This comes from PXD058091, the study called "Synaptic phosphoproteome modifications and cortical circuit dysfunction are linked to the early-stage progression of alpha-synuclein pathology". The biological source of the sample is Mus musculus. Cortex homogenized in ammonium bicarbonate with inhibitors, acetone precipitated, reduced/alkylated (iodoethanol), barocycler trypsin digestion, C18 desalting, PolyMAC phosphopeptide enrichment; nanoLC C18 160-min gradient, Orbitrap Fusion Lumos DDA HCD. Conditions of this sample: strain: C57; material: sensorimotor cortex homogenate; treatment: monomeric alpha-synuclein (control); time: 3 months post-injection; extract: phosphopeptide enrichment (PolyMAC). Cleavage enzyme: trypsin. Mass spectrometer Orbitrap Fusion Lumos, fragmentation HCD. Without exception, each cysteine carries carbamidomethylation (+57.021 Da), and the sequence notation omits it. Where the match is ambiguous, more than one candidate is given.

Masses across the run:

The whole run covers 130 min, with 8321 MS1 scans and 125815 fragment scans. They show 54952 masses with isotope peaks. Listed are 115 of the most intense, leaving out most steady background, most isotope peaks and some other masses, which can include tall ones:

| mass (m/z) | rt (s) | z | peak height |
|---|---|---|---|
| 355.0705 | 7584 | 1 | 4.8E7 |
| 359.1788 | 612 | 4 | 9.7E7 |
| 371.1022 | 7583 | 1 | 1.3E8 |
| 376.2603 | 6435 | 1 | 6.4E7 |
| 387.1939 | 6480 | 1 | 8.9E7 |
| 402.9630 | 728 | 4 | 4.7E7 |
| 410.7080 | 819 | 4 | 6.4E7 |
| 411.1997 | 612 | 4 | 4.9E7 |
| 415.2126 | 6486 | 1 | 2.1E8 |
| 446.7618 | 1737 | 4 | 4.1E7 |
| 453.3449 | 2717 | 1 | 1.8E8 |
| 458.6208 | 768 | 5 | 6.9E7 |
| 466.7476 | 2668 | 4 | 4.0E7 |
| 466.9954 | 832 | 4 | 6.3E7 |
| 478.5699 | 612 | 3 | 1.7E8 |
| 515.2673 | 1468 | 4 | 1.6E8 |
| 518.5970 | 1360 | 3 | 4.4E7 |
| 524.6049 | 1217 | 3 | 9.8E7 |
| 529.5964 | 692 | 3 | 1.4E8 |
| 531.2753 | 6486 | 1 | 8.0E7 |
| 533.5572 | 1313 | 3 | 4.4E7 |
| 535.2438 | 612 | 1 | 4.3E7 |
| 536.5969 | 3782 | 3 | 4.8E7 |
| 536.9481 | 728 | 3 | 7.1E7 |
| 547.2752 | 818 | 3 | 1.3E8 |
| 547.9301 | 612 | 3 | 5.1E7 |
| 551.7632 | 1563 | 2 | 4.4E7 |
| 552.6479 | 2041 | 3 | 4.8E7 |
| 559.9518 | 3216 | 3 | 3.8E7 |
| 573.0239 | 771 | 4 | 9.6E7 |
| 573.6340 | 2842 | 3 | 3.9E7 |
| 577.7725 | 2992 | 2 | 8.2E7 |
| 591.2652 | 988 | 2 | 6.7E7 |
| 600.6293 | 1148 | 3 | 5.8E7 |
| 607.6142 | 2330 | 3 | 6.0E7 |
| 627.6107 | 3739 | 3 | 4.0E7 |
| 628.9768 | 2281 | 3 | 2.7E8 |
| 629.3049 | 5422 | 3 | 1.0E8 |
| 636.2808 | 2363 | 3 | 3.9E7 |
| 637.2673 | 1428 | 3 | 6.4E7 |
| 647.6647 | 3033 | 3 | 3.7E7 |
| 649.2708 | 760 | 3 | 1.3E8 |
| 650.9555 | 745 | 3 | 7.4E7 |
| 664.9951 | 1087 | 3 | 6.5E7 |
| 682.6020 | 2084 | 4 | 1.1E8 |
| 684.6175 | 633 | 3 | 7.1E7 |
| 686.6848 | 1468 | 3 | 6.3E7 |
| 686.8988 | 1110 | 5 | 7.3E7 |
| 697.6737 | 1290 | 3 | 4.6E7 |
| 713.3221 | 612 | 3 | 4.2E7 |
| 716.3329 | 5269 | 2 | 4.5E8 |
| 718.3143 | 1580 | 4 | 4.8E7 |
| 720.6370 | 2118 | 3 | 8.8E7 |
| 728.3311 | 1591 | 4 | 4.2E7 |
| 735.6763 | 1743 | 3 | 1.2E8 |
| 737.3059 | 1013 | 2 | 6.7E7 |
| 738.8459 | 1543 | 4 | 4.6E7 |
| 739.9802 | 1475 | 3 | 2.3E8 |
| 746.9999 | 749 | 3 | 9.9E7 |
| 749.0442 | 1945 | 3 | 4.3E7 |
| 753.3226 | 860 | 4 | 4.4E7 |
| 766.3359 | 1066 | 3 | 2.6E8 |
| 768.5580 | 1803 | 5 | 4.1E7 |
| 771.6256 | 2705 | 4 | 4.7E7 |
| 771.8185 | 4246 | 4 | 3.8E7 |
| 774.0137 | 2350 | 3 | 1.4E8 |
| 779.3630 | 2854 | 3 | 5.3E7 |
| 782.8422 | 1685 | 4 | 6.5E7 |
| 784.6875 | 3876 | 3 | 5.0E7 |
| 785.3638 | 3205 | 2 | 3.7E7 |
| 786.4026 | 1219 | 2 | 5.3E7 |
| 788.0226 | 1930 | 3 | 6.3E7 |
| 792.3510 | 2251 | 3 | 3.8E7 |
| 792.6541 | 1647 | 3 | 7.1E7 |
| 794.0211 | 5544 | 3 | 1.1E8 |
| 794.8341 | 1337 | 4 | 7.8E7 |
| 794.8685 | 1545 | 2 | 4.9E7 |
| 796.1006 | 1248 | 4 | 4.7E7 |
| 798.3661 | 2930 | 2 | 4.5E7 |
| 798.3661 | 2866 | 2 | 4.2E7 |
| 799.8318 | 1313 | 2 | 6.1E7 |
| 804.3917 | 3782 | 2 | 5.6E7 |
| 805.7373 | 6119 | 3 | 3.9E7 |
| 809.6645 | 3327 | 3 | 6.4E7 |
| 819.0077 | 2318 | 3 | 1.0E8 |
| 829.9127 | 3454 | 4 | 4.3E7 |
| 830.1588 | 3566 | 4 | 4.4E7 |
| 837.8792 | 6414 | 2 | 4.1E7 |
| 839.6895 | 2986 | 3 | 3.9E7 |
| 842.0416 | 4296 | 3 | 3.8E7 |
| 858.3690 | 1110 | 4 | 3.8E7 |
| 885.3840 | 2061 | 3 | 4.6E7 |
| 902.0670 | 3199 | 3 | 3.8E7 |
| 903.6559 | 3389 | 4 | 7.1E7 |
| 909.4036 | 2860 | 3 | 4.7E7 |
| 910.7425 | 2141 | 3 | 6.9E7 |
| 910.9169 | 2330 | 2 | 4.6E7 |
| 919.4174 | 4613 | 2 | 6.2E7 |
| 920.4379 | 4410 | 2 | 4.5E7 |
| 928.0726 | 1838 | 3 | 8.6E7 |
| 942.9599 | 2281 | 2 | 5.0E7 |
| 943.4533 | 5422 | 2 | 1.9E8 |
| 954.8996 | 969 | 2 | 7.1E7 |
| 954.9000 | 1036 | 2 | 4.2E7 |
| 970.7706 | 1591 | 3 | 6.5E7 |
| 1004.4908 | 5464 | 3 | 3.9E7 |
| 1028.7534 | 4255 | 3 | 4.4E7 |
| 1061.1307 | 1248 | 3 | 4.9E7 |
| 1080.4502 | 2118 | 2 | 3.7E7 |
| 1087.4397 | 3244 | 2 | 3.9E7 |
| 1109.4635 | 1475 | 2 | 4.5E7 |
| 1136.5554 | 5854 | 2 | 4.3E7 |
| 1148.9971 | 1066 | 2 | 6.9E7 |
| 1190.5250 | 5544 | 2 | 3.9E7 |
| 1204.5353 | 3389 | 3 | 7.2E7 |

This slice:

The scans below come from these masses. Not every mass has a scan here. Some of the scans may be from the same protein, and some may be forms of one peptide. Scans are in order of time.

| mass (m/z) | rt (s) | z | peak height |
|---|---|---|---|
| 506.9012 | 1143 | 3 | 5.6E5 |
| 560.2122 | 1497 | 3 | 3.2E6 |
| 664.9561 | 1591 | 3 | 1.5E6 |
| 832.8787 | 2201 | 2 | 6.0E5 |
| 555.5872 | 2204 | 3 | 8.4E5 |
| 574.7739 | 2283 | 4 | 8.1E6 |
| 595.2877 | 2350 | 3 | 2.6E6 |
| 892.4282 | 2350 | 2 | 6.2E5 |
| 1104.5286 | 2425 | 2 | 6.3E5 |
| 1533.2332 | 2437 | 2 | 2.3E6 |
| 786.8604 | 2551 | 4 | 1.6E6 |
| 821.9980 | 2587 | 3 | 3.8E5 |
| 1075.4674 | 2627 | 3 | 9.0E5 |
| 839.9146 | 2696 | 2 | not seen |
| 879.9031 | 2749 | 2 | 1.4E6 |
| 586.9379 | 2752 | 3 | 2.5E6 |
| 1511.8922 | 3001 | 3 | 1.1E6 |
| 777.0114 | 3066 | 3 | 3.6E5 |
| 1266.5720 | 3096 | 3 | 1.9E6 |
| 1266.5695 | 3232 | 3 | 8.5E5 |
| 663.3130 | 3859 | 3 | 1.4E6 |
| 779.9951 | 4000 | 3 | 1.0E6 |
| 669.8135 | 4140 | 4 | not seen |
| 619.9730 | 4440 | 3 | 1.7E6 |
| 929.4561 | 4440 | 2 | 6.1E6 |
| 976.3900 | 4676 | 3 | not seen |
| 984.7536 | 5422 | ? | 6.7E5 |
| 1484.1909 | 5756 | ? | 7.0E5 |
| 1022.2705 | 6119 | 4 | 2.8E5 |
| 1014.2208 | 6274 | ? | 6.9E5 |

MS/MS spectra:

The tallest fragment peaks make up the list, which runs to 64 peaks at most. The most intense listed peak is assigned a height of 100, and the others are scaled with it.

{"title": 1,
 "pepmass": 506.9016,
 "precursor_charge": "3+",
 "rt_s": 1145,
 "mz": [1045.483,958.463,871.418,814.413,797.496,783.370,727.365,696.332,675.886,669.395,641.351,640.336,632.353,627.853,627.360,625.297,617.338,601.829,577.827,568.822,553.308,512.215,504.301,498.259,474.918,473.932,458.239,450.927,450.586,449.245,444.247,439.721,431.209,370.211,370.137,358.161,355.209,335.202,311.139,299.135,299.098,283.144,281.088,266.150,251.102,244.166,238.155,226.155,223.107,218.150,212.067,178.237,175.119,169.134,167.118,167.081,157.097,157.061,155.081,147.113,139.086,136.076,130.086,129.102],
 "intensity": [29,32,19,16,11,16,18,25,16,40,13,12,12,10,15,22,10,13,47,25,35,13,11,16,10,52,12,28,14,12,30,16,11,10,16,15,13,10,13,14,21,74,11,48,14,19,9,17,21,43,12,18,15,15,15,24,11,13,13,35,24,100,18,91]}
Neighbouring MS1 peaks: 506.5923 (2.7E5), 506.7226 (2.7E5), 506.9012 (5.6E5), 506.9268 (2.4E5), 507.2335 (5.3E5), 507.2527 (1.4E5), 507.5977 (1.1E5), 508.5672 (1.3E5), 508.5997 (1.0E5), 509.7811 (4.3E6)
Fragment annotation: 147.113 [y1], 218.150 [y2], 355.209 [y3], 553.308 [y5], 640.336 [y6], 727.365 [y7], 814.413 [y8], 871.418 [y9], 958.463 [y10], 1045.483 [y11], 311.139 [b2], 129.102 [y1-18], 130.086 [y1-17], 283.144 [a2], 136.076 [immonium Y]
Proposed sequence: FYYSSGSSSPTHAK
Confidence: 0.99
Protein: Claudin-11 (Cldn11, Q60771)

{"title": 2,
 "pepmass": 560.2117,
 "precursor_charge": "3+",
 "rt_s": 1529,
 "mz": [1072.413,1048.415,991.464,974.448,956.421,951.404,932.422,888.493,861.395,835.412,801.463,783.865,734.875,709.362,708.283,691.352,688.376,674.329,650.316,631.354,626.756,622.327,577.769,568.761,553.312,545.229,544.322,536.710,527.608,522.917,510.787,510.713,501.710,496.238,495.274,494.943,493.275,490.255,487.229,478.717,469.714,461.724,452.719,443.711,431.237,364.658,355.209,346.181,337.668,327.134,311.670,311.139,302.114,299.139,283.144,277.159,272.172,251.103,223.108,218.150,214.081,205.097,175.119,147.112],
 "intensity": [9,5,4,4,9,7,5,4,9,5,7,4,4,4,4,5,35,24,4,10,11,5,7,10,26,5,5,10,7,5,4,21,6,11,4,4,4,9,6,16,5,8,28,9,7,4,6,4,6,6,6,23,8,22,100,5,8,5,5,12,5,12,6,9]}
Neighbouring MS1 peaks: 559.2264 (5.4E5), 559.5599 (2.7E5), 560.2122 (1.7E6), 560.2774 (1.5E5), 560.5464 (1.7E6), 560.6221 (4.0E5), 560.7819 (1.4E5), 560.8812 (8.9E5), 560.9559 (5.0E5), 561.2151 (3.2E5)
Compared with scan 1, this peptide measures about 159.93 Da heavier. Shared peaks include scan 1's b2, y1, y2, y3 and y5.
Fragment annotation: 147.112 [y1], 218.150 [y2], 355.209 [y3], 553.312 [y5], 277.159 [y5^2+], 951.404 [y9], 311.139 [b2], 622.327 [y6-98], 311.670 [y6-98^2+], 709.362 [y7-98], 510.713 [y10-98^2+], 283.144 [a2]
Proposed sequence: FYYSS(+79.97)GSSS(+79.97)PTHAK
Confidence: 0.60
Lower-ranked matches: FYYSSGS(+79.97)SS(+79.97)PTHAK, probability 0.25
These differ only in where the modification sits.
Protein: Claudin-11 (Cldn11, Q60771)

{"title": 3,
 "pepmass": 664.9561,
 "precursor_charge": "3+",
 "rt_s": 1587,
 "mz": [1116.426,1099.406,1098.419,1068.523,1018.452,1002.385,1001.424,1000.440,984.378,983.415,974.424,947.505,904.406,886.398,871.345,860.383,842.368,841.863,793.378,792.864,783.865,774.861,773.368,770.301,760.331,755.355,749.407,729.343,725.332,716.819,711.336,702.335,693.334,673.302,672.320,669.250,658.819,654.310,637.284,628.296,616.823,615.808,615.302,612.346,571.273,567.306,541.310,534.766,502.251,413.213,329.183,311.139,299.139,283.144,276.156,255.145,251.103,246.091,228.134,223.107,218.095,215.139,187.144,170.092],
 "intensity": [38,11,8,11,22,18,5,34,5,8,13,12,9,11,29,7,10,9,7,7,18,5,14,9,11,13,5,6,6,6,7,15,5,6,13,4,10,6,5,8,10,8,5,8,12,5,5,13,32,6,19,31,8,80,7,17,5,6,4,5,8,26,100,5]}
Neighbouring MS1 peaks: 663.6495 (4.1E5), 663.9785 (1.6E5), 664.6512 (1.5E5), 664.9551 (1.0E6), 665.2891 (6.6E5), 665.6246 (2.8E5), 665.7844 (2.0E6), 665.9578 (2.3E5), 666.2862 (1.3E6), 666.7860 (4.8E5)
Fragment annotation: 255.145 [y2], 413.213 [y4], 541.310 [y5], 612.346 [y6], 749.407 [y7], 947.505 [y9], 673.302 [y13^2+], 716.819 [y14^2+], 760.331 [y15^2+], 841.863 [y16^2+], 311.139 [b2], 711.336 [y15-98^2+], 283.144 [a2], 842.368 [y16^2+ 13C]
Proposed sequence: FYYSSGSSS(+79.97)PTHAKSAHV
Confidence: 0.65
Lower-ranked matches: FYYSSGSS(+79.97)SPTHAKSAHV, probability 0.15; FYYSSGS(+79.97)SSPTHAKSAHV, probability 0.10
These differ only in where the modification sits.
Protein: Claudin-11 (Cldn11, Q60771)

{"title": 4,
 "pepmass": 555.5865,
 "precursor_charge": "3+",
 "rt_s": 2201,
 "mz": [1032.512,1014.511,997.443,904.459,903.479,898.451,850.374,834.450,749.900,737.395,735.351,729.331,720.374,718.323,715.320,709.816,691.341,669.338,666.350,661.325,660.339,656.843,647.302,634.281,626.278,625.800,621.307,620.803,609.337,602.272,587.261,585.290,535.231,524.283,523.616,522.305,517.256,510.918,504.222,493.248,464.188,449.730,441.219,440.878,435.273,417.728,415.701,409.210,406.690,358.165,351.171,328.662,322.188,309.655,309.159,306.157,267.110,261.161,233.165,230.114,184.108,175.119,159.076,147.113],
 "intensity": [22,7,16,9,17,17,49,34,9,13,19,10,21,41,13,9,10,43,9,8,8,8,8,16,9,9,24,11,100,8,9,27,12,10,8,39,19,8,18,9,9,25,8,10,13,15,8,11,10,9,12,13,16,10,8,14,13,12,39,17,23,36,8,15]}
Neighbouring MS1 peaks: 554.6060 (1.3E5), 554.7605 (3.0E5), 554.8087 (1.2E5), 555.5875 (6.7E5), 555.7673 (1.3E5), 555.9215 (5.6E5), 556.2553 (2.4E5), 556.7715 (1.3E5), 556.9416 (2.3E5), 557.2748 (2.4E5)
Fragment annotation: 175.119 [y1], 322.188 [y2], 435.273 [y3], 522.305 [y4], 609.337 [y5], 737.395 [y6], 834.450 [y7], 417.728 [y7^2+], 634.281 [y10^2+], 718.323 [y12^2+], 230.114 [b3], 720.374 [y6-17], 409.210 [y7-17^2+], 903.479 [y8-98], 1032.512 [y9-98], 585.290 [y10-98^2+], 620.803 [y11-98^2+], 669.338 [y12-98^2+], 709.816 [y12-17^2+], 309.159 [b4-18], 517.256 [b6-18], 159.076 [int(GT)], 267.110 [int(HE)], 306.157 [int(PAH)], 660.339 [int(PQSSIF)]
Proposed sequence: AGTPAHES(+79.97)PQSSIFR
Confidence: 0.99
Protein: Protein FAM13C (Fam13c, Q9DBR2)
Probable co-eluting peptide: LFDSICNNK (2+, m/z 555.77): 147.113 [y1], 261.161 [b2], 535.231 [y4], 735.351 [y6], 850.374 [b7], 997.443 [y8]

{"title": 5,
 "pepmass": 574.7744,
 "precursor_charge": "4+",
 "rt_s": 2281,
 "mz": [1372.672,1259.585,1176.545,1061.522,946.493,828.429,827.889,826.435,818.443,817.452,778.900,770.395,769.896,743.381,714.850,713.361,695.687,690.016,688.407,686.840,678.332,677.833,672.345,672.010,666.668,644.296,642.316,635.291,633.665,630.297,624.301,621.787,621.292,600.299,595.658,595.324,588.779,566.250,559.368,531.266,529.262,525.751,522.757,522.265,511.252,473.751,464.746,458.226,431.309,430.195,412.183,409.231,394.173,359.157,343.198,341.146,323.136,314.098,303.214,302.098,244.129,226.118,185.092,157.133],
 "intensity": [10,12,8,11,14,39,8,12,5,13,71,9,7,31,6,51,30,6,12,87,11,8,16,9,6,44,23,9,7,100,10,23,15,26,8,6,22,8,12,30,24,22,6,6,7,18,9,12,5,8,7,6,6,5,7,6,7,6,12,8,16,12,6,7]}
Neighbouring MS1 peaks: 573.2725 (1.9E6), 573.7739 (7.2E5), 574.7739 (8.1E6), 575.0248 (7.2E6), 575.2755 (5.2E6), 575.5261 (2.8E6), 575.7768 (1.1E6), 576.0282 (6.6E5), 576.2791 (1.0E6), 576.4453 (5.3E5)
Fragment annotation: 529.262 [y4], 458.226 [y8^2+], 522.757 [y9^2+]
Proposed sequence: MVGTVIM(+15.99)MKMNEDGLTPEQR
Confidence: 0.15
Lower-ranked matches: MVGTVIMM(+15.99)KMNEDGLTPEQR, probability 0.15; MVGTVIMMKM(+15.99)NEDGLTPEQR, probability 0.10
These differ only in where the modification sits.
Protein: Visinin-like protein 1 (Vsnl1, P62761), if the peptide is right

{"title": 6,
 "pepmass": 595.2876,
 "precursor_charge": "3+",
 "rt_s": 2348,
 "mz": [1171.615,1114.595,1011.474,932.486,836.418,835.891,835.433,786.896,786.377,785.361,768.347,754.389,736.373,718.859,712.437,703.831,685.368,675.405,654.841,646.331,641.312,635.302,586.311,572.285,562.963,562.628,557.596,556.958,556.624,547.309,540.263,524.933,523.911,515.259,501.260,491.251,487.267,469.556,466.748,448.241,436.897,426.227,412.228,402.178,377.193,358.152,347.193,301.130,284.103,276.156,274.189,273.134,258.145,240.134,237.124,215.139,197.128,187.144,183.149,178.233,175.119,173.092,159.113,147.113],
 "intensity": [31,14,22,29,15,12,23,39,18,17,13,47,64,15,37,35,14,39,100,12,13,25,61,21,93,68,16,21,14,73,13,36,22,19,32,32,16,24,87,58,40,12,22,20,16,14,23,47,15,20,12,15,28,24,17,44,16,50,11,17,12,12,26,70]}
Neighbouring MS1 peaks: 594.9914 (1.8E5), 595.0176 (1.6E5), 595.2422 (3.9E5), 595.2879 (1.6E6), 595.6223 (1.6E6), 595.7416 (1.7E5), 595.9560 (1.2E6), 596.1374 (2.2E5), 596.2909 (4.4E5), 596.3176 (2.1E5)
Fragment annotation: 147.113 [y1], 276.156 [y2], 347.193 [y3], 448.241 [y4], 547.309 [y5], 675.405 [y6], 835.433 [y7], 932.486 [y8], 466.748 [y8^2+], 635.302 [y11^2+], 703.831 [y12^2+], 469.556 [y12^3+], 785.361 [y13^2+], 523.911 [y13^3+], 835.891 [y14^2+], 557.596 [y14^3+], 215.139 [b2], 515.259 [b4], 572.285 [b5], 685.368 [b6], 258.145 [y2-18], 501.260 [y9-98^2+], 1114.595 [y10-98], 1171.615 [y11-98], 586.311 [y11-98^2+], 654.841 [y12-98^2+], 736.373 [y13-98^2+], 786.896 [y14-98^2+], 197.128 [b2-18], 754.389 [b7-98], 426.227 [b8-98^2+], 1011.474 [b9-98], 187.144 [a2], 487.267 [a4], 562.628 [precursor-98^3+], 173.092 [int(TA)], 273.134 [int(YH-28)], 301.130 [int(YH)], 358.152 [int(YHG)], 402.178 [int(TYH)], 562.963 [precursor-98^3+ 13C]
Proposed sequence: LTYHGLS(+79.97)PCKVTAEK
Confidence: 0.99
Protein: E3 ubiquitin-protein ligase RNF14 (Rnf14, Q9JI90)

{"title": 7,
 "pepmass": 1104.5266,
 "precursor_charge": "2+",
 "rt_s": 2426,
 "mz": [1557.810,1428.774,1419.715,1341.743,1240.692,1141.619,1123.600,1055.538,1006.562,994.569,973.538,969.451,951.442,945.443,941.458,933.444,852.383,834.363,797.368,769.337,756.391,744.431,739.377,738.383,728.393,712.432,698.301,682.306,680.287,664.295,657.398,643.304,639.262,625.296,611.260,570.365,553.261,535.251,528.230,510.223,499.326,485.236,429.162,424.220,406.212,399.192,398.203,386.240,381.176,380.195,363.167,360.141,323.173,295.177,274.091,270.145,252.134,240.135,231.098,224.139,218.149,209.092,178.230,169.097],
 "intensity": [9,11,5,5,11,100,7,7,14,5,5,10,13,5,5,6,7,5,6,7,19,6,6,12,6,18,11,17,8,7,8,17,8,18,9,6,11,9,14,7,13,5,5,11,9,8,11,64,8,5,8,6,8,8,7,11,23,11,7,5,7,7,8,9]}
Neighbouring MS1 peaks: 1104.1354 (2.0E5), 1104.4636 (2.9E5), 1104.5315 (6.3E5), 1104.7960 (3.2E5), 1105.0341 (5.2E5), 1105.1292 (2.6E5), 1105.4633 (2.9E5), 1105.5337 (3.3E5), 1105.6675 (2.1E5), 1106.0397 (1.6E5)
Fragment annotation: 218.149 [y2], 386.240 [y4], 499.326 [y5], 570.365 [y6], 657.398 [y7], 744.431 [y8], 973.538 [y10], 1141.619 [y12], 1240.692 [y13], 1341.743 [y14], 1428.774 [y15], 1557.810 [y16], 1123.600 [y12-18], 252.134 [b3-98], 323.173 [b4-98], 424.220 [b5-98], 553.261 [b6-98], 682.306 [b7-98], 769.337 [b8-98], 969.451 [b10-98], 1055.538 [precursor-98^2+], 169.097 [int(PA)], 231.098 [int(TE)], 240.135 [int(PAA)], 270.145 [int(PAT)], 360.141 [int(TEE)], 398.203 [int(PATQ)], 399.192 [int(PATE)], 485.236 [int(PATQS)], 528.230 [int(PATEE)]
Proposed sequence: AT(+79.97)PATEESTVPATQSSALPAAK
Confidence: 0.60
Lower-ranked matches: ATPAT(+79.97)EESTVPATQSSALPAAK, probability 0.35
These differ only in where the modification sits.
Protein: CaM kinase-like vesicle-associated protein (Camkv, Q3UHL1)

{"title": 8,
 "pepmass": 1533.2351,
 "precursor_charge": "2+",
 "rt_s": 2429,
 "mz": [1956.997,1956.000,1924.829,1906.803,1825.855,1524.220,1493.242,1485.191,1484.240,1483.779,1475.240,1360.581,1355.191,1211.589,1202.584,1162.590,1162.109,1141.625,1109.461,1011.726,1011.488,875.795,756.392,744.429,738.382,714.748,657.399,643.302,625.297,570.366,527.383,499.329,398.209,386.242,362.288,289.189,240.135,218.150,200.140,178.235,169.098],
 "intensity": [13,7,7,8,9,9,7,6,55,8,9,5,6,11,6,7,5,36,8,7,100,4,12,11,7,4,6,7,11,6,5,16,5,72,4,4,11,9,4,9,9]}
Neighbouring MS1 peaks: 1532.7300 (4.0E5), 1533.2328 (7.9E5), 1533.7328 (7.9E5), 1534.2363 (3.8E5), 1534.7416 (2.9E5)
Fragment annotation: 218.150 [y2], 289.189 [y3], 386.242 [y4], 499.329 [y5], 570.366 [y6], 657.399 [y7], 744.429 [y8], 1141.625 [y12], 1956.000 [y20], 1109.461 [b11], 200.140 [y2-18], 1162.109 [y24-18^2+], 1162.590 [y24-17^2+], 1011.488 [b11-98], 1360.581 [b14-18], 1825.855 [b19-98], 1906.803 [b19-17], 1524.220 [precursor-17^2+], 169.098 [int(PA)], 240.135 [int(PAA)], 1956.997 [y20 13C]
Proposed sequence: S(+79.97)ATPATDGRATPATEESTVPATQSSALPAAK at M+1
Confidence: 0.55
Lower-ranked matches: SATPATDGRAT(+79.97)PATEESTVPATQSSALPAAK at M+1, probability 0.25; SAT(+79.97)PATDGRATPATEESTVPATQSSALPAAK at M+1, probability 0.05
These differ only in where the modification sits.
Protein: CaM kinase-like vesicle-associated protein (Camkv, Q3UHL1)

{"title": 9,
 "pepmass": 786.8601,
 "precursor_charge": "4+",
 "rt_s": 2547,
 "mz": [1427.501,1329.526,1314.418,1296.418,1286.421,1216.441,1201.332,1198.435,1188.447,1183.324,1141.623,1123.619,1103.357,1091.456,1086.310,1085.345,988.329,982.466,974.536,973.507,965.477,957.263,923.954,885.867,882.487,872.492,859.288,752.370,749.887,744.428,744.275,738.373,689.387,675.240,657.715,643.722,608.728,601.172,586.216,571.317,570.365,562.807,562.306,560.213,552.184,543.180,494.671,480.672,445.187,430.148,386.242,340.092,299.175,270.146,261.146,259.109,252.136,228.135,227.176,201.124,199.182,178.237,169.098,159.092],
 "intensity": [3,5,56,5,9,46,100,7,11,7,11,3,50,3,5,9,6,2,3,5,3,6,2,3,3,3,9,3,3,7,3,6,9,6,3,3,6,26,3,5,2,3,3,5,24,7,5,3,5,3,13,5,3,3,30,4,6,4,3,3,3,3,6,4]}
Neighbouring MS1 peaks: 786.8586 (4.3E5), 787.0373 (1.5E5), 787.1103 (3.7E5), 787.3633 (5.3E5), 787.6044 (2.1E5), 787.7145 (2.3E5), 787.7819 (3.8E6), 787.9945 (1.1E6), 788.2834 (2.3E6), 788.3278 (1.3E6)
Fragment annotation: 386.242 [y4], 570.365 [y6], 744.428 [y8], 872.492 [y9], 1141.623 [y12], 571.317 [y12^2+], 340.092 [b3], 201.124 [y2-17], 1123.619 [y12-18], 562.306 [y12-18^2+], 562.807 [y12-17^2+], 1091.456 [b11-98], 586.216 [b11-18^2+]
Proposed sequence: S(+79.97)ATPATDGRAT(+79.97)PATEESTVPATQSSALPAAK
Confidence: 0.20
Lower-ranked matches: SAT(+79.97)PATDGRAT(+79.97)PATEESTVPATQSSALPAAK, probability 0.15
These differ only in where the modification sits.
Protein: CaM kinase-like vesicle-associated protein (Camkv, Q3UHL1), if the peptide is right

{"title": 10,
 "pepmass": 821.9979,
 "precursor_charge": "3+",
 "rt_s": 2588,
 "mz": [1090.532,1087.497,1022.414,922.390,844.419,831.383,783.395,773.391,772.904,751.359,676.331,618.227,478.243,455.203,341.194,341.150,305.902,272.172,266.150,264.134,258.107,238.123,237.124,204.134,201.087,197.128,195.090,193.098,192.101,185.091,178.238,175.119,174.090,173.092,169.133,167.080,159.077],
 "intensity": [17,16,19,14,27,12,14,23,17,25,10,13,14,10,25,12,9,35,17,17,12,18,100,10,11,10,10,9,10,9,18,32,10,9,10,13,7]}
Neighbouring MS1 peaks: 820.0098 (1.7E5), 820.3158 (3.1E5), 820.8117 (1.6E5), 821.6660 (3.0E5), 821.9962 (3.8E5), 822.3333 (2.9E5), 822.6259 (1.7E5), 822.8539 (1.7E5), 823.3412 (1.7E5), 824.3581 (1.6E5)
Fragment annotation: 204.134 [y2], 341.194 [y3], 478.243 [y4], 751.359 [y6], 1090.532 [y9], 237.124 [a2]
Proposed sequence: TYSECEDGTYS(+79.97)PEISWHHGK at M+1
Confidence: 0.45
Lower-ranked matches: T(+79.97)YSECEDGTYSPEISWHHGK at M+1, probability 0.15; TY(+79.97)SECEDGTYSPEISWHHGK at M+1, probability 0.10; TYS(+79.97)ECEDGTYSPEISWHHGK at M+1, probability 0.05
These differ only in where the modification sits.
Protein: Phosphatidylserine synthase 1 (Ptdss1, Q99LH2), if the peptide is right

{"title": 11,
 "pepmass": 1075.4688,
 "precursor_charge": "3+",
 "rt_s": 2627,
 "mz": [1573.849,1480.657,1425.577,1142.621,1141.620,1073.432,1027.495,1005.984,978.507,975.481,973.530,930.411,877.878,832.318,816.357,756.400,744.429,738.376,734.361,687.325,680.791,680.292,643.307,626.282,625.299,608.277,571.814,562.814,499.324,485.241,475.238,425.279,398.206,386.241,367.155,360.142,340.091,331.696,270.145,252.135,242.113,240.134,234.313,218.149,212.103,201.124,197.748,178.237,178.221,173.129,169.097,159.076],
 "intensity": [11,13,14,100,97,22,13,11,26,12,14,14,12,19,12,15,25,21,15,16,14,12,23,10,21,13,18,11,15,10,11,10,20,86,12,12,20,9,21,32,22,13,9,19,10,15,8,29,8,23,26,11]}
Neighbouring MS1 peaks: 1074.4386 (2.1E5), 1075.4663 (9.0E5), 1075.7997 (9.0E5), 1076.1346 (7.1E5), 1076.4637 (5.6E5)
Fragment annotation: 218.149 [y2], 386.241 [y4], 499.324 [y5], 744.429 [y8], 973.530 [y10], 1141.620 [y12], 159.076 [b2], 340.091 [b3], 201.124 [y2-17], 242.113 [b3-98], 626.282 [b7-98], 680.791 [b14-98^2+], 240.134 [int(PAA)], 252.135 [int(PAT-18)], 270.145 [int(PAT)], 360.142 [int(TEE)], 398.206 [int(PATQ)], 1142.621 [y12 13C]
Proposed sequence: SAT(+79.97)PATDGRAT(+79.97)PATEES(+79.97)TVPATQSSALPAAK
Confidence: 0.30
Lower-ranked matches: SAT(+79.97)PATDGRAT(+79.97)PATEEST(+79.97)VPATQSSALPAAK, probability 0.15; SAT(+79.97)PATDGRAT(+79.97)PAT(+79.97)EESTVPATQSSALPAAK, probability 0.10; SAT(+79.97)PAT(+79.97)DGRAT(+79.97)PATEESTVPATQSSALPAAK, probability 0.10
These differ only in where the modification sits.
Protein: CaM kinase-like vesicle-associated protein (Camkv, Q3UHL1), if the peptide is right

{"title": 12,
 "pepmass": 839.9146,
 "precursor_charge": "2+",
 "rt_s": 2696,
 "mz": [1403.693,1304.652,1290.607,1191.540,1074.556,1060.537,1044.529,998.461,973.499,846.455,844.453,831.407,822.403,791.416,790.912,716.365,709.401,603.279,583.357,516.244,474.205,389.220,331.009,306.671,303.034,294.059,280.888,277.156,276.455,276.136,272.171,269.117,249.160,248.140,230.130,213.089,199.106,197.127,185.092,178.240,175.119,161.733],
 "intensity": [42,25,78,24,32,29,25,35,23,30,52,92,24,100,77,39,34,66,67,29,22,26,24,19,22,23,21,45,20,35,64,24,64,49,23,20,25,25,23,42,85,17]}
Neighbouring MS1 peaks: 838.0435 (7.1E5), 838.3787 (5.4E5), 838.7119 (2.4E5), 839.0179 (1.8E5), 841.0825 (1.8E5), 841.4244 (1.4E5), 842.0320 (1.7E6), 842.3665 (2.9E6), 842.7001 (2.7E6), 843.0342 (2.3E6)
Fragment annotation: 175.119 [y1], 516.244 [y4], 603.279 [y5], 716.365 [y6], 844.453 [y7], 973.499 [y8], 1074.556 [y9], 1290.607 [y11], 1403.693 [y12], 276.136 [b2], 389.220 [b3], 248.140 [a2], 831.407 [precursor-17^2+]
Proposed sequence: QFLSETEKLSPEDR
Confidence: 0.90
Protein: Ubiquitin carboxyl-terminal hydrolase isozyme L1 (Uchl1, Q9R0P9)

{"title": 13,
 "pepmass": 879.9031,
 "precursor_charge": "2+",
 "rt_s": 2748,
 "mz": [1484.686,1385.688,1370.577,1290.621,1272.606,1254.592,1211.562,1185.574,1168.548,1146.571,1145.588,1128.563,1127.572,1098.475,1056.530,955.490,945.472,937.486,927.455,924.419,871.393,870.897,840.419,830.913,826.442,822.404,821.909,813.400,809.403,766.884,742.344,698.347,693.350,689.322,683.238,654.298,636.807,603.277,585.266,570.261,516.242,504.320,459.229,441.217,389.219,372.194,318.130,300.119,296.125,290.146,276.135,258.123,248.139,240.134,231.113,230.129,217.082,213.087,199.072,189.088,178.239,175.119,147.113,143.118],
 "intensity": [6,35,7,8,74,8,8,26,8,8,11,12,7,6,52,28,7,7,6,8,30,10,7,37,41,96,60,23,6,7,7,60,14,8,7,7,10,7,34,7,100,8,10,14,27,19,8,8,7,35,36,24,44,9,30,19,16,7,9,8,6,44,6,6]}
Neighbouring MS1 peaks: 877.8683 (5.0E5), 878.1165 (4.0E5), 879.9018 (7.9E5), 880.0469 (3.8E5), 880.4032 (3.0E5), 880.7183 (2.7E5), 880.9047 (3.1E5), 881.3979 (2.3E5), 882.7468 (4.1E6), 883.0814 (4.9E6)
Compared with scan 12, this peptide measures about 79.98 Da heavier. Shared peaks include scan 12's b2, b3, y1 and y4. Shifted by that mass: that scan's y7 to 924.419, y11 to 1370.577.
Fragment annotation: 175.119 [y1], 290.146 [y2], 516.242 [y4], 683.238 [y5], 924.419 [y7], 1370.577 [y11], 742.344 [y12^2+], 276.135 [b2], 389.219 [b3], 585.266 [y5-98], 698.347 [y6-98], 826.442 [y7-98], 955.490 [y8-98], 1056.530 [y9-98], 1185.574 [y10-98], 1272.606 [y11-98], 636.807 [y11-98^2+], 1385.688 [y12-98], 693.350 [y12-98^2+], 766.884 [y13-98^2+], 258.123 [b2-18], 372.194 [b3-17], 459.229 [b4-17], 689.322 [b6-17], 945.472 [b8-18], 1145.588 [b10-98], 248.139 [a2], 830.913 [precursor-98^2+], 870.897 [precursor-18^2+], 871.393 [precursor-17^2+], 189.088 [int(SE-28)], 199.072 [int(SE-18)], 217.082 [int(SE)], 300.119 [int(SET-18)], 318.130 [int(SET)]
Proposed sequence: QFLSETEKLS(+79.97)PEDR
Confidence: 0.99
Protein: Ubiquitin carboxyl-terminal hydrolase isozyme L1 (Uchl1, Q9R0P9)

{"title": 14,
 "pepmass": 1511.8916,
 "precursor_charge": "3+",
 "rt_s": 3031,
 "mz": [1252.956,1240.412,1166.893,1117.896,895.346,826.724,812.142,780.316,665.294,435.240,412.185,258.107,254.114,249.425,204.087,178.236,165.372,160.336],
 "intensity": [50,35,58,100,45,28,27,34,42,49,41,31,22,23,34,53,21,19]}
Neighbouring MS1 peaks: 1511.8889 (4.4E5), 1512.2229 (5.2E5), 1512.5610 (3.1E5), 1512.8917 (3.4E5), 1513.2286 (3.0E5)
Fragment annotation: nothing assigned
Proposed sequence: unknown

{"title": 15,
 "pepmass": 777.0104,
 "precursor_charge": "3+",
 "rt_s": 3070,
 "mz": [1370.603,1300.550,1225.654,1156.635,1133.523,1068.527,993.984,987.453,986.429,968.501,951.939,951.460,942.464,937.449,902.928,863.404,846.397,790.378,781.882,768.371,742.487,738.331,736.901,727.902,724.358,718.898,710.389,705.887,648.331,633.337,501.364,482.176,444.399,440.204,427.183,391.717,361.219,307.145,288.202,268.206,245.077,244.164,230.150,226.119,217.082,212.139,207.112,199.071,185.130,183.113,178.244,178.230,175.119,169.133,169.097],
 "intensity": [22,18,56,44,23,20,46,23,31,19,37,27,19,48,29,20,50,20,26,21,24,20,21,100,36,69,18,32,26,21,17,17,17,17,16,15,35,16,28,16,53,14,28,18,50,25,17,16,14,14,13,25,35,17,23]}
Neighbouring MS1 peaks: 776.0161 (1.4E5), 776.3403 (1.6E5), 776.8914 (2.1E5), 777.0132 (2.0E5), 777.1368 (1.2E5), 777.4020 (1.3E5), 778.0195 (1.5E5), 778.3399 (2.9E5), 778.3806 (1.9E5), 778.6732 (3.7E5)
Fragment annotation: 175.119 [y1], 361.219 [y3], 648.331 [y6], 724.358 [y14^2+], 781.882 [y15^2+], 846.397 [y16^2+], 902.928 [y17^2+], 986.429 [y18^2+], 245.077 [b2], 937.449 [y18-98^2+], 993.984 [y19-98^2+], 427.183 [b4-98], 1300.550 [b12-98], 217.082 [a2]
Proposed sequence: DELS(+79.97)LEDSSRGESPVTADVSR
Confidence: 0.99
Protein: Stromal interaction molecule 2 (Stim2, P83093)

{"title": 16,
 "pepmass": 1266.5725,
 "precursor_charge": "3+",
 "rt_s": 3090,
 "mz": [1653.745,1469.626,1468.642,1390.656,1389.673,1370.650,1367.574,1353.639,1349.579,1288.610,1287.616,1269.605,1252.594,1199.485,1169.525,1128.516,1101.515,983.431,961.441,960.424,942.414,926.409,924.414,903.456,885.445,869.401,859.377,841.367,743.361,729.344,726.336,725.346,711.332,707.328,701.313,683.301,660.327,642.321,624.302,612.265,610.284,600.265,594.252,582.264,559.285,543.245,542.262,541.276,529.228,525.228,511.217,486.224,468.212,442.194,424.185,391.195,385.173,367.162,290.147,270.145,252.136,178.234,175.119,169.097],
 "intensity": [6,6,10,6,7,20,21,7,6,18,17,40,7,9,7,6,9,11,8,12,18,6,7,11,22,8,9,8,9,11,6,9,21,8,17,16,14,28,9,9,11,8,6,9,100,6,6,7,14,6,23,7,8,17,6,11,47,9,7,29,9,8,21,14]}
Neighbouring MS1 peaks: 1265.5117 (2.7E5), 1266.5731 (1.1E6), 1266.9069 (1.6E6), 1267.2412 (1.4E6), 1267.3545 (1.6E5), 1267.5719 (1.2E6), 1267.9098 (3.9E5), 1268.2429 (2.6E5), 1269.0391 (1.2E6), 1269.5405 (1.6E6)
Fragment annotation: 175.119 [y1], 290.147 [y2], 391.195 [y3], 559.285 [y5], 660.327 [y6], 926.409 [y8], 983.431 [y9], 1199.485 [y11], 1367.574 [y13], 1468.642 [y14], 701.313 [b8], 859.377 [b10], 960.424 [b11], 1128.516 [b13], 541.276 [y5-18], 542.262 [y5-17], 642.321 [y6-18], 885.445 [y9-98], 1101.515 [y11-98], 1269.605 [y13-98], 1349.579 [y13-18], 1370.650 [y14-98], 683.301 [b8-18], 841.367 [b10-18], 942.414 [b11-18], 169.097 [int(PA)], 252.136 [int(ATP-18)], 270.145 [int(ATP)], 385.173 [int(PATD)], 442.194 [int(PATDG)], 529.228 [int(PATDGS)]
Proposed sequence: SATPATDGSATPATDGSVTPATDGSITPATDGS(+79.97)VTPATDR
Confidence: 0.70
Lower-ranked matches: SATPATDGSATPATDGSVTPATDGSITPATDGSVT(+79.97)PATDR, probability 0.15
These differ only in where the modification sits.
Protein: CaM kinase-like vesicle-associated protein (Camkv, Q3UHL1)

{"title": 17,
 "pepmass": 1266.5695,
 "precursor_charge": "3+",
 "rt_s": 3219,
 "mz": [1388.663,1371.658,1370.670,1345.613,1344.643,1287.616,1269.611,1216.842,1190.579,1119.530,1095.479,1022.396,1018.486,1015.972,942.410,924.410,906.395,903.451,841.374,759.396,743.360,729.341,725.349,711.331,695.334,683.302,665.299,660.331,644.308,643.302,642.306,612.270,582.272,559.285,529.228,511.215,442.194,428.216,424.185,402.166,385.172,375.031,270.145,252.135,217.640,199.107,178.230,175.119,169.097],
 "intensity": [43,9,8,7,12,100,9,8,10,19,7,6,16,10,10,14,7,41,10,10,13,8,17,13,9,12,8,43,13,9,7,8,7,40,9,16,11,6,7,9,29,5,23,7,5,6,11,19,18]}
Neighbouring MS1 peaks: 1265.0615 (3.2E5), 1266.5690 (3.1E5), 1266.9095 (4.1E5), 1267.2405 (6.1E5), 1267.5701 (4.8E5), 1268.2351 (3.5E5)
Fragment annotation: 175.119 [y1], 559.285 [y5], 660.331 [y6], 759.396 [y7], 903.451 [y9], 1018.486 [y10], 1119.530 [y11], 1190.579 [y12], 1287.616 [y13], 644.308 [y13^2+], 1388.663 [y14], 428.216 [b5], 643.302 [y6-17], 1269.611 [y13-18], 1370.670 [y14-18], 1371.658 [y14-17], 683.302 [b8-18], 841.374 [b10-18], 942.410 [b11-98], 1022.396 [b11-18], 169.097 [int(PA)], 199.107 [int(TP)], 252.135 [int(ATP-18)], 270.145 [int(ATP)], 385.172 [int(PATD)], 442.194 [int(PATDG)], 529.228 [int(PATDGS)]
Proposed sequence: SATPATDGSAT(+79.97)PATDGSVTPATDGSITPATDGSVTPATDR
Confidence: 0.25
Lower-ranked matches: SATPAT(+79.97)DGSATPATDGSVTPATDGSITPATDGSVTPATDR, probability 0.20; SAT(+79.97)PATDGSATPATDGSVTPATDGSITPATDGSVTPATDR, probability 0.15; SATPATDGS(+79.97)ATPATDGSVTPATDGSITPATDGSVTPATDR, probability 0.15
These differ only in where the modification sits.
Protein: CaM kinase-like vesicle-associated protein (Camkv, Q3UHL1), if the peptide is right

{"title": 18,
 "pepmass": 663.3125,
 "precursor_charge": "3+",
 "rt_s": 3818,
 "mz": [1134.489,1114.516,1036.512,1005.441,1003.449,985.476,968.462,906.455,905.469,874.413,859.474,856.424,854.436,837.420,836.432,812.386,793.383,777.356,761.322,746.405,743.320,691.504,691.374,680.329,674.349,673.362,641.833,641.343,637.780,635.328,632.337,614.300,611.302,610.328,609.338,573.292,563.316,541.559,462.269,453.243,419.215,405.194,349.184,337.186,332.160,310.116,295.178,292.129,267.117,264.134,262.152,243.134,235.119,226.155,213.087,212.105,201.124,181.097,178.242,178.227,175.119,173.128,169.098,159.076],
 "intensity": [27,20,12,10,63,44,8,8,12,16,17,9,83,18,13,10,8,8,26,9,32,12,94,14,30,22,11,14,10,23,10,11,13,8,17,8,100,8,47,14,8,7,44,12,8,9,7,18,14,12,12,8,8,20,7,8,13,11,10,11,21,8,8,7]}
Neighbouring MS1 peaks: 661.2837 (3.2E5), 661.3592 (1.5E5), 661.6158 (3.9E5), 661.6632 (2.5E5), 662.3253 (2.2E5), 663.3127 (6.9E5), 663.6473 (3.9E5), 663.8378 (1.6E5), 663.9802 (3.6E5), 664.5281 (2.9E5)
Fragment annotation: 175.119 [y1], 262.152 [y2], 349.184 [y3], 462.269 [y4], 563.316 [y5], 691.374 [y6], 854.436 [y7], 985.476 [y8], 1114.516 [y9], 614.300 [y10^2+], 226.155 [b2], 761.322 [b7], 874.413 [b8], 1003.449 [b9], 1134.489 [b10], 332.160 [y3-17], 673.362 [y6-18], 674.349 [y6-17], 337.186 [y6-18^2+], 836.432 [y7-18], 295.178 [b3-98], 905.469 [b9-98], 453.243 [b9-98^2+], 1036.512 [b10-98], 173.128 [int(SL-28)], 201.124 [int(SL)], 243.134 [int(LE)], 264.134 [int(YQ-28)], 292.129 [int(YQ)], 611.302 [int(PPSSLE)]
Proposed sequence: KPS(+79.97)PPSSLEMYQTLSSR
Confidence: 0.95
Protein: Stromal interaction molecule 2 (Stim2, P83093)

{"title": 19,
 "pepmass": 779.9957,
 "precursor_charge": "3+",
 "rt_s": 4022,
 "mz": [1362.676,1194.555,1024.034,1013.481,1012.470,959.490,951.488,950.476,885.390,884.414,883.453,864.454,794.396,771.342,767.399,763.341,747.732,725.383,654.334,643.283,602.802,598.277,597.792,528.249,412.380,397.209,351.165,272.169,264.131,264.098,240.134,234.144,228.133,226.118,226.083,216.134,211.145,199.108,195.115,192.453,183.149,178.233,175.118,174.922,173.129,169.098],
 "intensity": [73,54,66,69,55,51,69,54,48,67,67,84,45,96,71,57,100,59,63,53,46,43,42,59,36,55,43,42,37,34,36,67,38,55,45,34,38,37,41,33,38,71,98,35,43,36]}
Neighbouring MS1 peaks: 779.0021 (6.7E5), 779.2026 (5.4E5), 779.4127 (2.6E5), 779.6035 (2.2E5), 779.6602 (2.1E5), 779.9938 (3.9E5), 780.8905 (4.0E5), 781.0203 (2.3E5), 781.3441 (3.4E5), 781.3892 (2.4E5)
Fragment annotation: 234.144 [y2], 397.209 [y3], 199.108 [y3^2+], 528.249 [y4], 643.283 [y5], 771.342 [y6], 884.414 [y7], 1012.470 [y8], 216.134 [y2-18], 1013.481 [y8 13C]
Proposed sequence: SSS(+79.97)S(+79.97)PQHLNVQQLQDMYSK at M+1
Confidence: 0.25
Lower-ranked matches: S(+79.97)SSS(+79.97)PQHLNVQQLQDMYSK at M+1, probability 0.25; SS(+79.97)SS(+79.97)PQHLNVQQLQDMYSK at M+1, probability 0.20; S(+79.97)SS(+79.97)SPQHLNVQQLQDMYSK at M+1, probability 0.05
These differ only in where the modification sits.
Protein: Potassium voltage-gated channel subfamily B member 1 (Kcnb1, Q03717), if the peptide is right

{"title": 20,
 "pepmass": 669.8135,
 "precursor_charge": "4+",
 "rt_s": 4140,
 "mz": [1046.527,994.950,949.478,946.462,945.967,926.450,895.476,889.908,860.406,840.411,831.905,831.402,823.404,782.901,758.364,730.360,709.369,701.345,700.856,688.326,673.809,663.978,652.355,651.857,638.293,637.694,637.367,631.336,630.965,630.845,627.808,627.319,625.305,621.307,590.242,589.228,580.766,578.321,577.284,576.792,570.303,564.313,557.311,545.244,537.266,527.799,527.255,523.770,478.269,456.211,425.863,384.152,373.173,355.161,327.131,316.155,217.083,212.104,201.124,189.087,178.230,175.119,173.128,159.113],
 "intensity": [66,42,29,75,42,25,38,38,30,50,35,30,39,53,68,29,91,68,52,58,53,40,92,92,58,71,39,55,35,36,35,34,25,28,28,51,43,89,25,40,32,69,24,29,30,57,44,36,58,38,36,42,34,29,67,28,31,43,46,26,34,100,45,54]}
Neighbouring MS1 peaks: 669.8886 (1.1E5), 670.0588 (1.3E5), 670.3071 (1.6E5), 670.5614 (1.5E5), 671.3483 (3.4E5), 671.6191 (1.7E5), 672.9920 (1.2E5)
Fragment annotation: 175.119 [y1], 527.255 [y9^2+], 576.792 [y10^2+], 627.319 [y11^2+], 700.856 [y12^2+], 758.364 [y13^2+], 831.905 [y14^2+], 994.950 [y17^2+], 373.173 [b4], 688.326 [b7], 478.269 [y9-98^2+], 527.799 [y10-98^2+], 578.321 [y11-98^2+], 651.857 [y12-98^2+], 709.369 [y13-98^2+], 782.901 [y14-98^2+], 840.411 [y15-98^2+], 945.967 [y17-98^2+], 355.161 [b4-18], 316.155 [int(SLD)], 327.131 [int(DPN)], 589.228 [int(PNDFD)], 652.355 [y12-98^2+ 13C], 946.462 [y17-98^2+ 13C]
Proposed sequence: VGDTSLDPNDFDFTVTGRGS(+79.97)PSRR
Confidence: 0.50
Lower-ranked matches: VGDTSLDPNDFDFTVT(+79.97)GRGSPSRR, probability 0.25; VGDTSLDPNDFDFTVTGRGSPS(+79.97)RR, probability 0.10
These differ only in where the modification sits.
Protein: Methyl-CpG-binding protein 2 (Mecp2, Q9Z2D6)

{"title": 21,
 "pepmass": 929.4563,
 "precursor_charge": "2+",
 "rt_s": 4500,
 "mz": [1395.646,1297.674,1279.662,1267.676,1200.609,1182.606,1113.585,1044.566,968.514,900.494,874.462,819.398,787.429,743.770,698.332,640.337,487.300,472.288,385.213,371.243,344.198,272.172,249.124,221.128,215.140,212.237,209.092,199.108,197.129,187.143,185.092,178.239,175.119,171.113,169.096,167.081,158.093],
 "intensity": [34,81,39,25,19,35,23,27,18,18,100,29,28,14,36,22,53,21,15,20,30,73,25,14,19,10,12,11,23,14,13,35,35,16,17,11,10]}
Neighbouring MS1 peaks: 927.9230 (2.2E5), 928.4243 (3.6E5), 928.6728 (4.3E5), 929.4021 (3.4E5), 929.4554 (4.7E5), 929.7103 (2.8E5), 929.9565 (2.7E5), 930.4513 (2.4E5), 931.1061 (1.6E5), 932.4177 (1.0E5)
Fragment annotation: 175.119 [y1], 272.172 [y2], 371.243 [y3], 472.288 [y4], 787.429 [y7], 874.462 [y8], 1044.566 [y10], 1395.646 [y13], 698.332 [y13^2+], 215.140 [b2], 158.093 [y1-17], 1113.585 [y11-98], 1200.609 [y12-98], 1297.674 [y13-98], 197.129 [b2-18], 344.198 [b3-18], 187.143 [a2], 167.081 [int(PS-18)], 171.113 [int(GI)], 185.092 [int(PS)], 199.108 [int(TP)], 221.128 [int(TF-28)], 249.124 [int(TF)]
Proposed sequence: ITFTPSS(+79.97)GISSEVTVPR
Confidence: 0.90
Lower-ranked matches: ITFTPS(+79.97)SGISSEVTVPR, probability 0.05
These differ only in where the modification sits.
Protein: Tenascin-R (Tnr, Q8BYI9)

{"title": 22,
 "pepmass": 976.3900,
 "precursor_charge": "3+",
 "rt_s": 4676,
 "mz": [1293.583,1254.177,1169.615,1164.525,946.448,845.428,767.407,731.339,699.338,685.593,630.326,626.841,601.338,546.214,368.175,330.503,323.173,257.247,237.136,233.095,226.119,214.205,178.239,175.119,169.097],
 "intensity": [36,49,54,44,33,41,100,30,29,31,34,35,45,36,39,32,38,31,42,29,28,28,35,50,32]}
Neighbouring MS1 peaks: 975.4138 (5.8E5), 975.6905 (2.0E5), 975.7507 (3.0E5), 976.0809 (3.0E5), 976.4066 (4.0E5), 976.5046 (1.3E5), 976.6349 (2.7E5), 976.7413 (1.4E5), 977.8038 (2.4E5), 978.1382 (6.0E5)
Fragment annotation: nothing assigned
Proposed sequence: unidentified

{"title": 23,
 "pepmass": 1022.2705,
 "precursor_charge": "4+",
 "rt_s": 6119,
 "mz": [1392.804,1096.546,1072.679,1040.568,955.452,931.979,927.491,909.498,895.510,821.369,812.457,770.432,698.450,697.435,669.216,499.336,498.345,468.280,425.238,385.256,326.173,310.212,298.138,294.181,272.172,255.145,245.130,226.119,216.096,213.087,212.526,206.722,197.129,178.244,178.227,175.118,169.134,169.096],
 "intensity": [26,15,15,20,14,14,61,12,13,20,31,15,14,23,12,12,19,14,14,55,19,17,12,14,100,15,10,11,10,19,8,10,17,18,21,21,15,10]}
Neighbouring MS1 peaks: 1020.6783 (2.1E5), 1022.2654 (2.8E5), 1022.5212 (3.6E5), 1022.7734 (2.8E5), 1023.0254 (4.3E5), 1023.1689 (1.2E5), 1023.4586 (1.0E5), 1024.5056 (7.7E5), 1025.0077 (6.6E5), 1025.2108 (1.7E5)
Fragment annotation: 175.118 [y1], 272.172 [y2], 385.256 [y3], 498.345 [y4], 697.435 [y6], 812.457 [y7], 927.491 [y8], 1040.568 [y9], 468.280 [b5], 255.145 [y2-17], 169.096 [int(AP)], 169.134 [int(PV-28)], 197.129 [int(PV)], 213.087 [int(PD)], 245.130 [int(PF)], 310.212 [int(PVL)], 326.173 [int(LPD)], 425.238 [int(PDIV)]
Proposed sequence: SAPVLIHTSKPFLPDIVLT(+79.97)PLSDELS(+79.97)DIDDAQILPR
Confidence: 0.15
Lower-ranked matches: SAPVLIHTS(+79.97)KPFLPDIVLT(+79.97)PLSDELSDIDDAQILPR, probability 0.10; SAPVLIHT(+79.97)S(+79.97)KPFLPDIVLTPLSDELSDIDDAQILPR, probability 0.10; SAPVLIHT(+79.97)SKPFLPDIVLT(+79.97)PLSDELSDIDDAQILPR, probability 0.05
These differ only in where the modification sits.
Protein: Garnl1 protein (Ralgapa1, B7ZNA3), if the peptide is right

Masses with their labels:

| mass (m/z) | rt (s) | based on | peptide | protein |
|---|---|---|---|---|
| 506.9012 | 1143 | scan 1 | FYYSSGSSSPTHAK | Cldn11 |
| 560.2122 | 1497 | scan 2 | FYYSS(+79.97)GSSS(+79.97)PTHAK (site uncertain) | Cldn11 |
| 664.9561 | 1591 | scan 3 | FYYSSGSSS(+79.97)PTHAKSAHV (site uncertain) | Cldn11 |
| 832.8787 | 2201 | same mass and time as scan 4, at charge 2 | AGTPAHES(+79.97)PQSSIFR | Fam13c |
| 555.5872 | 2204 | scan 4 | AGTPAHES(+79.97)PQSSIFR | Fam13c |
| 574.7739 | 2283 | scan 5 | MVGTVIM(+15.99)MKMNEDGLTPEQR (only a guess) | Vsnl1, if the peptide is right |
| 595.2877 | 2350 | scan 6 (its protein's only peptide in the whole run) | LTYHGLS(+79.97)PCKVTAEK | Rnf14 (rests on one peptide) |
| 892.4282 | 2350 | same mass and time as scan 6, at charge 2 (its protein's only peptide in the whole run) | LTYHGLS(+79.97)PCKVTAEK | Rnf14 (rests on one peptide) |
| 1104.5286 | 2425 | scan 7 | AT(+79.97)PATEESTVPATQSSALPAAK (site uncertain) | Camkv |
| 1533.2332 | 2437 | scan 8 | S(+79.97)ATPATDGRATPATEESTVPATQSSALPAAK at M+1 (site uncertain) | Camkv |
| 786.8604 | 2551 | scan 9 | S(+79.97)ATPATDGRAT(+79.97)PATEESTVPATQSSALPAAK (only a guess) | Camkv, if the peptide is right |
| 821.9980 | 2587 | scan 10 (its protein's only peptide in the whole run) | TYSECEDGTYS(+79.97)PEISWHHGK at M+1 (only a guess) | Ptdss1, if the peptide is right (rests on one peptide) |
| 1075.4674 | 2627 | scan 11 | SAT(+79.97)PATDGRAT(+79.97)PATEES(+79.97)TVPATQSSALPAAK (only a guess) | Camkv, if the peptide is right |
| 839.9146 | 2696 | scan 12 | QFLSETEKLSPEDR | Uchl1 |
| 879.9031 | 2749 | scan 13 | QFLSETEKLS(+79.97)PEDR | Uchl1 |
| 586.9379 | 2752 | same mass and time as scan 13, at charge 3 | QFLSETEKLS(+79.97)PEDR | Uchl1 |
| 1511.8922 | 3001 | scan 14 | not assigned | - |
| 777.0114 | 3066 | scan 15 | DELS(+79.97)LEDSSRGESPVTADVSR | Stim2 |
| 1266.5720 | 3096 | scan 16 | SATPATDGSATPATDGSVTPATDGSITPATDGS(+79.97)VTPATDR (site uncertain) | Camkv |
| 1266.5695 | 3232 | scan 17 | SATPATDGSAT(+79.97)PATDGSVTPATDGSITPATDGSVTPATDR (only a guess) | Camkv, if the peptide is right |
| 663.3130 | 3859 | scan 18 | KPS(+79.97)PPSSLEMYQTLSSR | Stim2 |
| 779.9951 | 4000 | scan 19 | SSS(+79.97)S(+79.97)PQHLNVQQLQDMYSK at M+1 (only a guess) | Kcnb1, if the peptide is right |
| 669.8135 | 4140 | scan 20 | VGDTSLDPNDFDFTVTGRGS(+79.97)PSRR (site uncertain) | Mecp2 |
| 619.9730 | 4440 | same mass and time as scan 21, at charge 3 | ITFTPSS(+79.97)GISSEVTVPR (site uncertain) | Tnr |
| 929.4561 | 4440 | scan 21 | ITFTPSS(+79.97)GISSEVTVPR (site uncertain) | Tnr |
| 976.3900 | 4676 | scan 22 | not assigned | - |
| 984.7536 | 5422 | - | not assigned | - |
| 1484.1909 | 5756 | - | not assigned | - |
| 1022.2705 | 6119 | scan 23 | SAPVLIHTSKPFLPDIVLT(+79.97)PLSDELS(+79.97)DIDDAQILPR (only a guess) | Ralgapa1, if the peptide is right |
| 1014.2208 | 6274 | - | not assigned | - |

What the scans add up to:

- Scans 1, 2 and 3: 2 peptides of Claudin-11 (Cldn11, Q60771). These scans cover residues 190-207 of its 207 residues.
- Scans 7, 8 and 16: 3 peptides of CaM kinase-like vesicle-associated protein (Camkv, Q3UHL1). These scans cover residues 396-466 of its 512 residues. Scans 9, 11 and 17 may belong here too.
- Scans 15 and 18: 2 peptides of Stromal interaction molecule 2 (Stim2, P83093). These scans cover residues 607-623 and 628-648 of its 746 residues.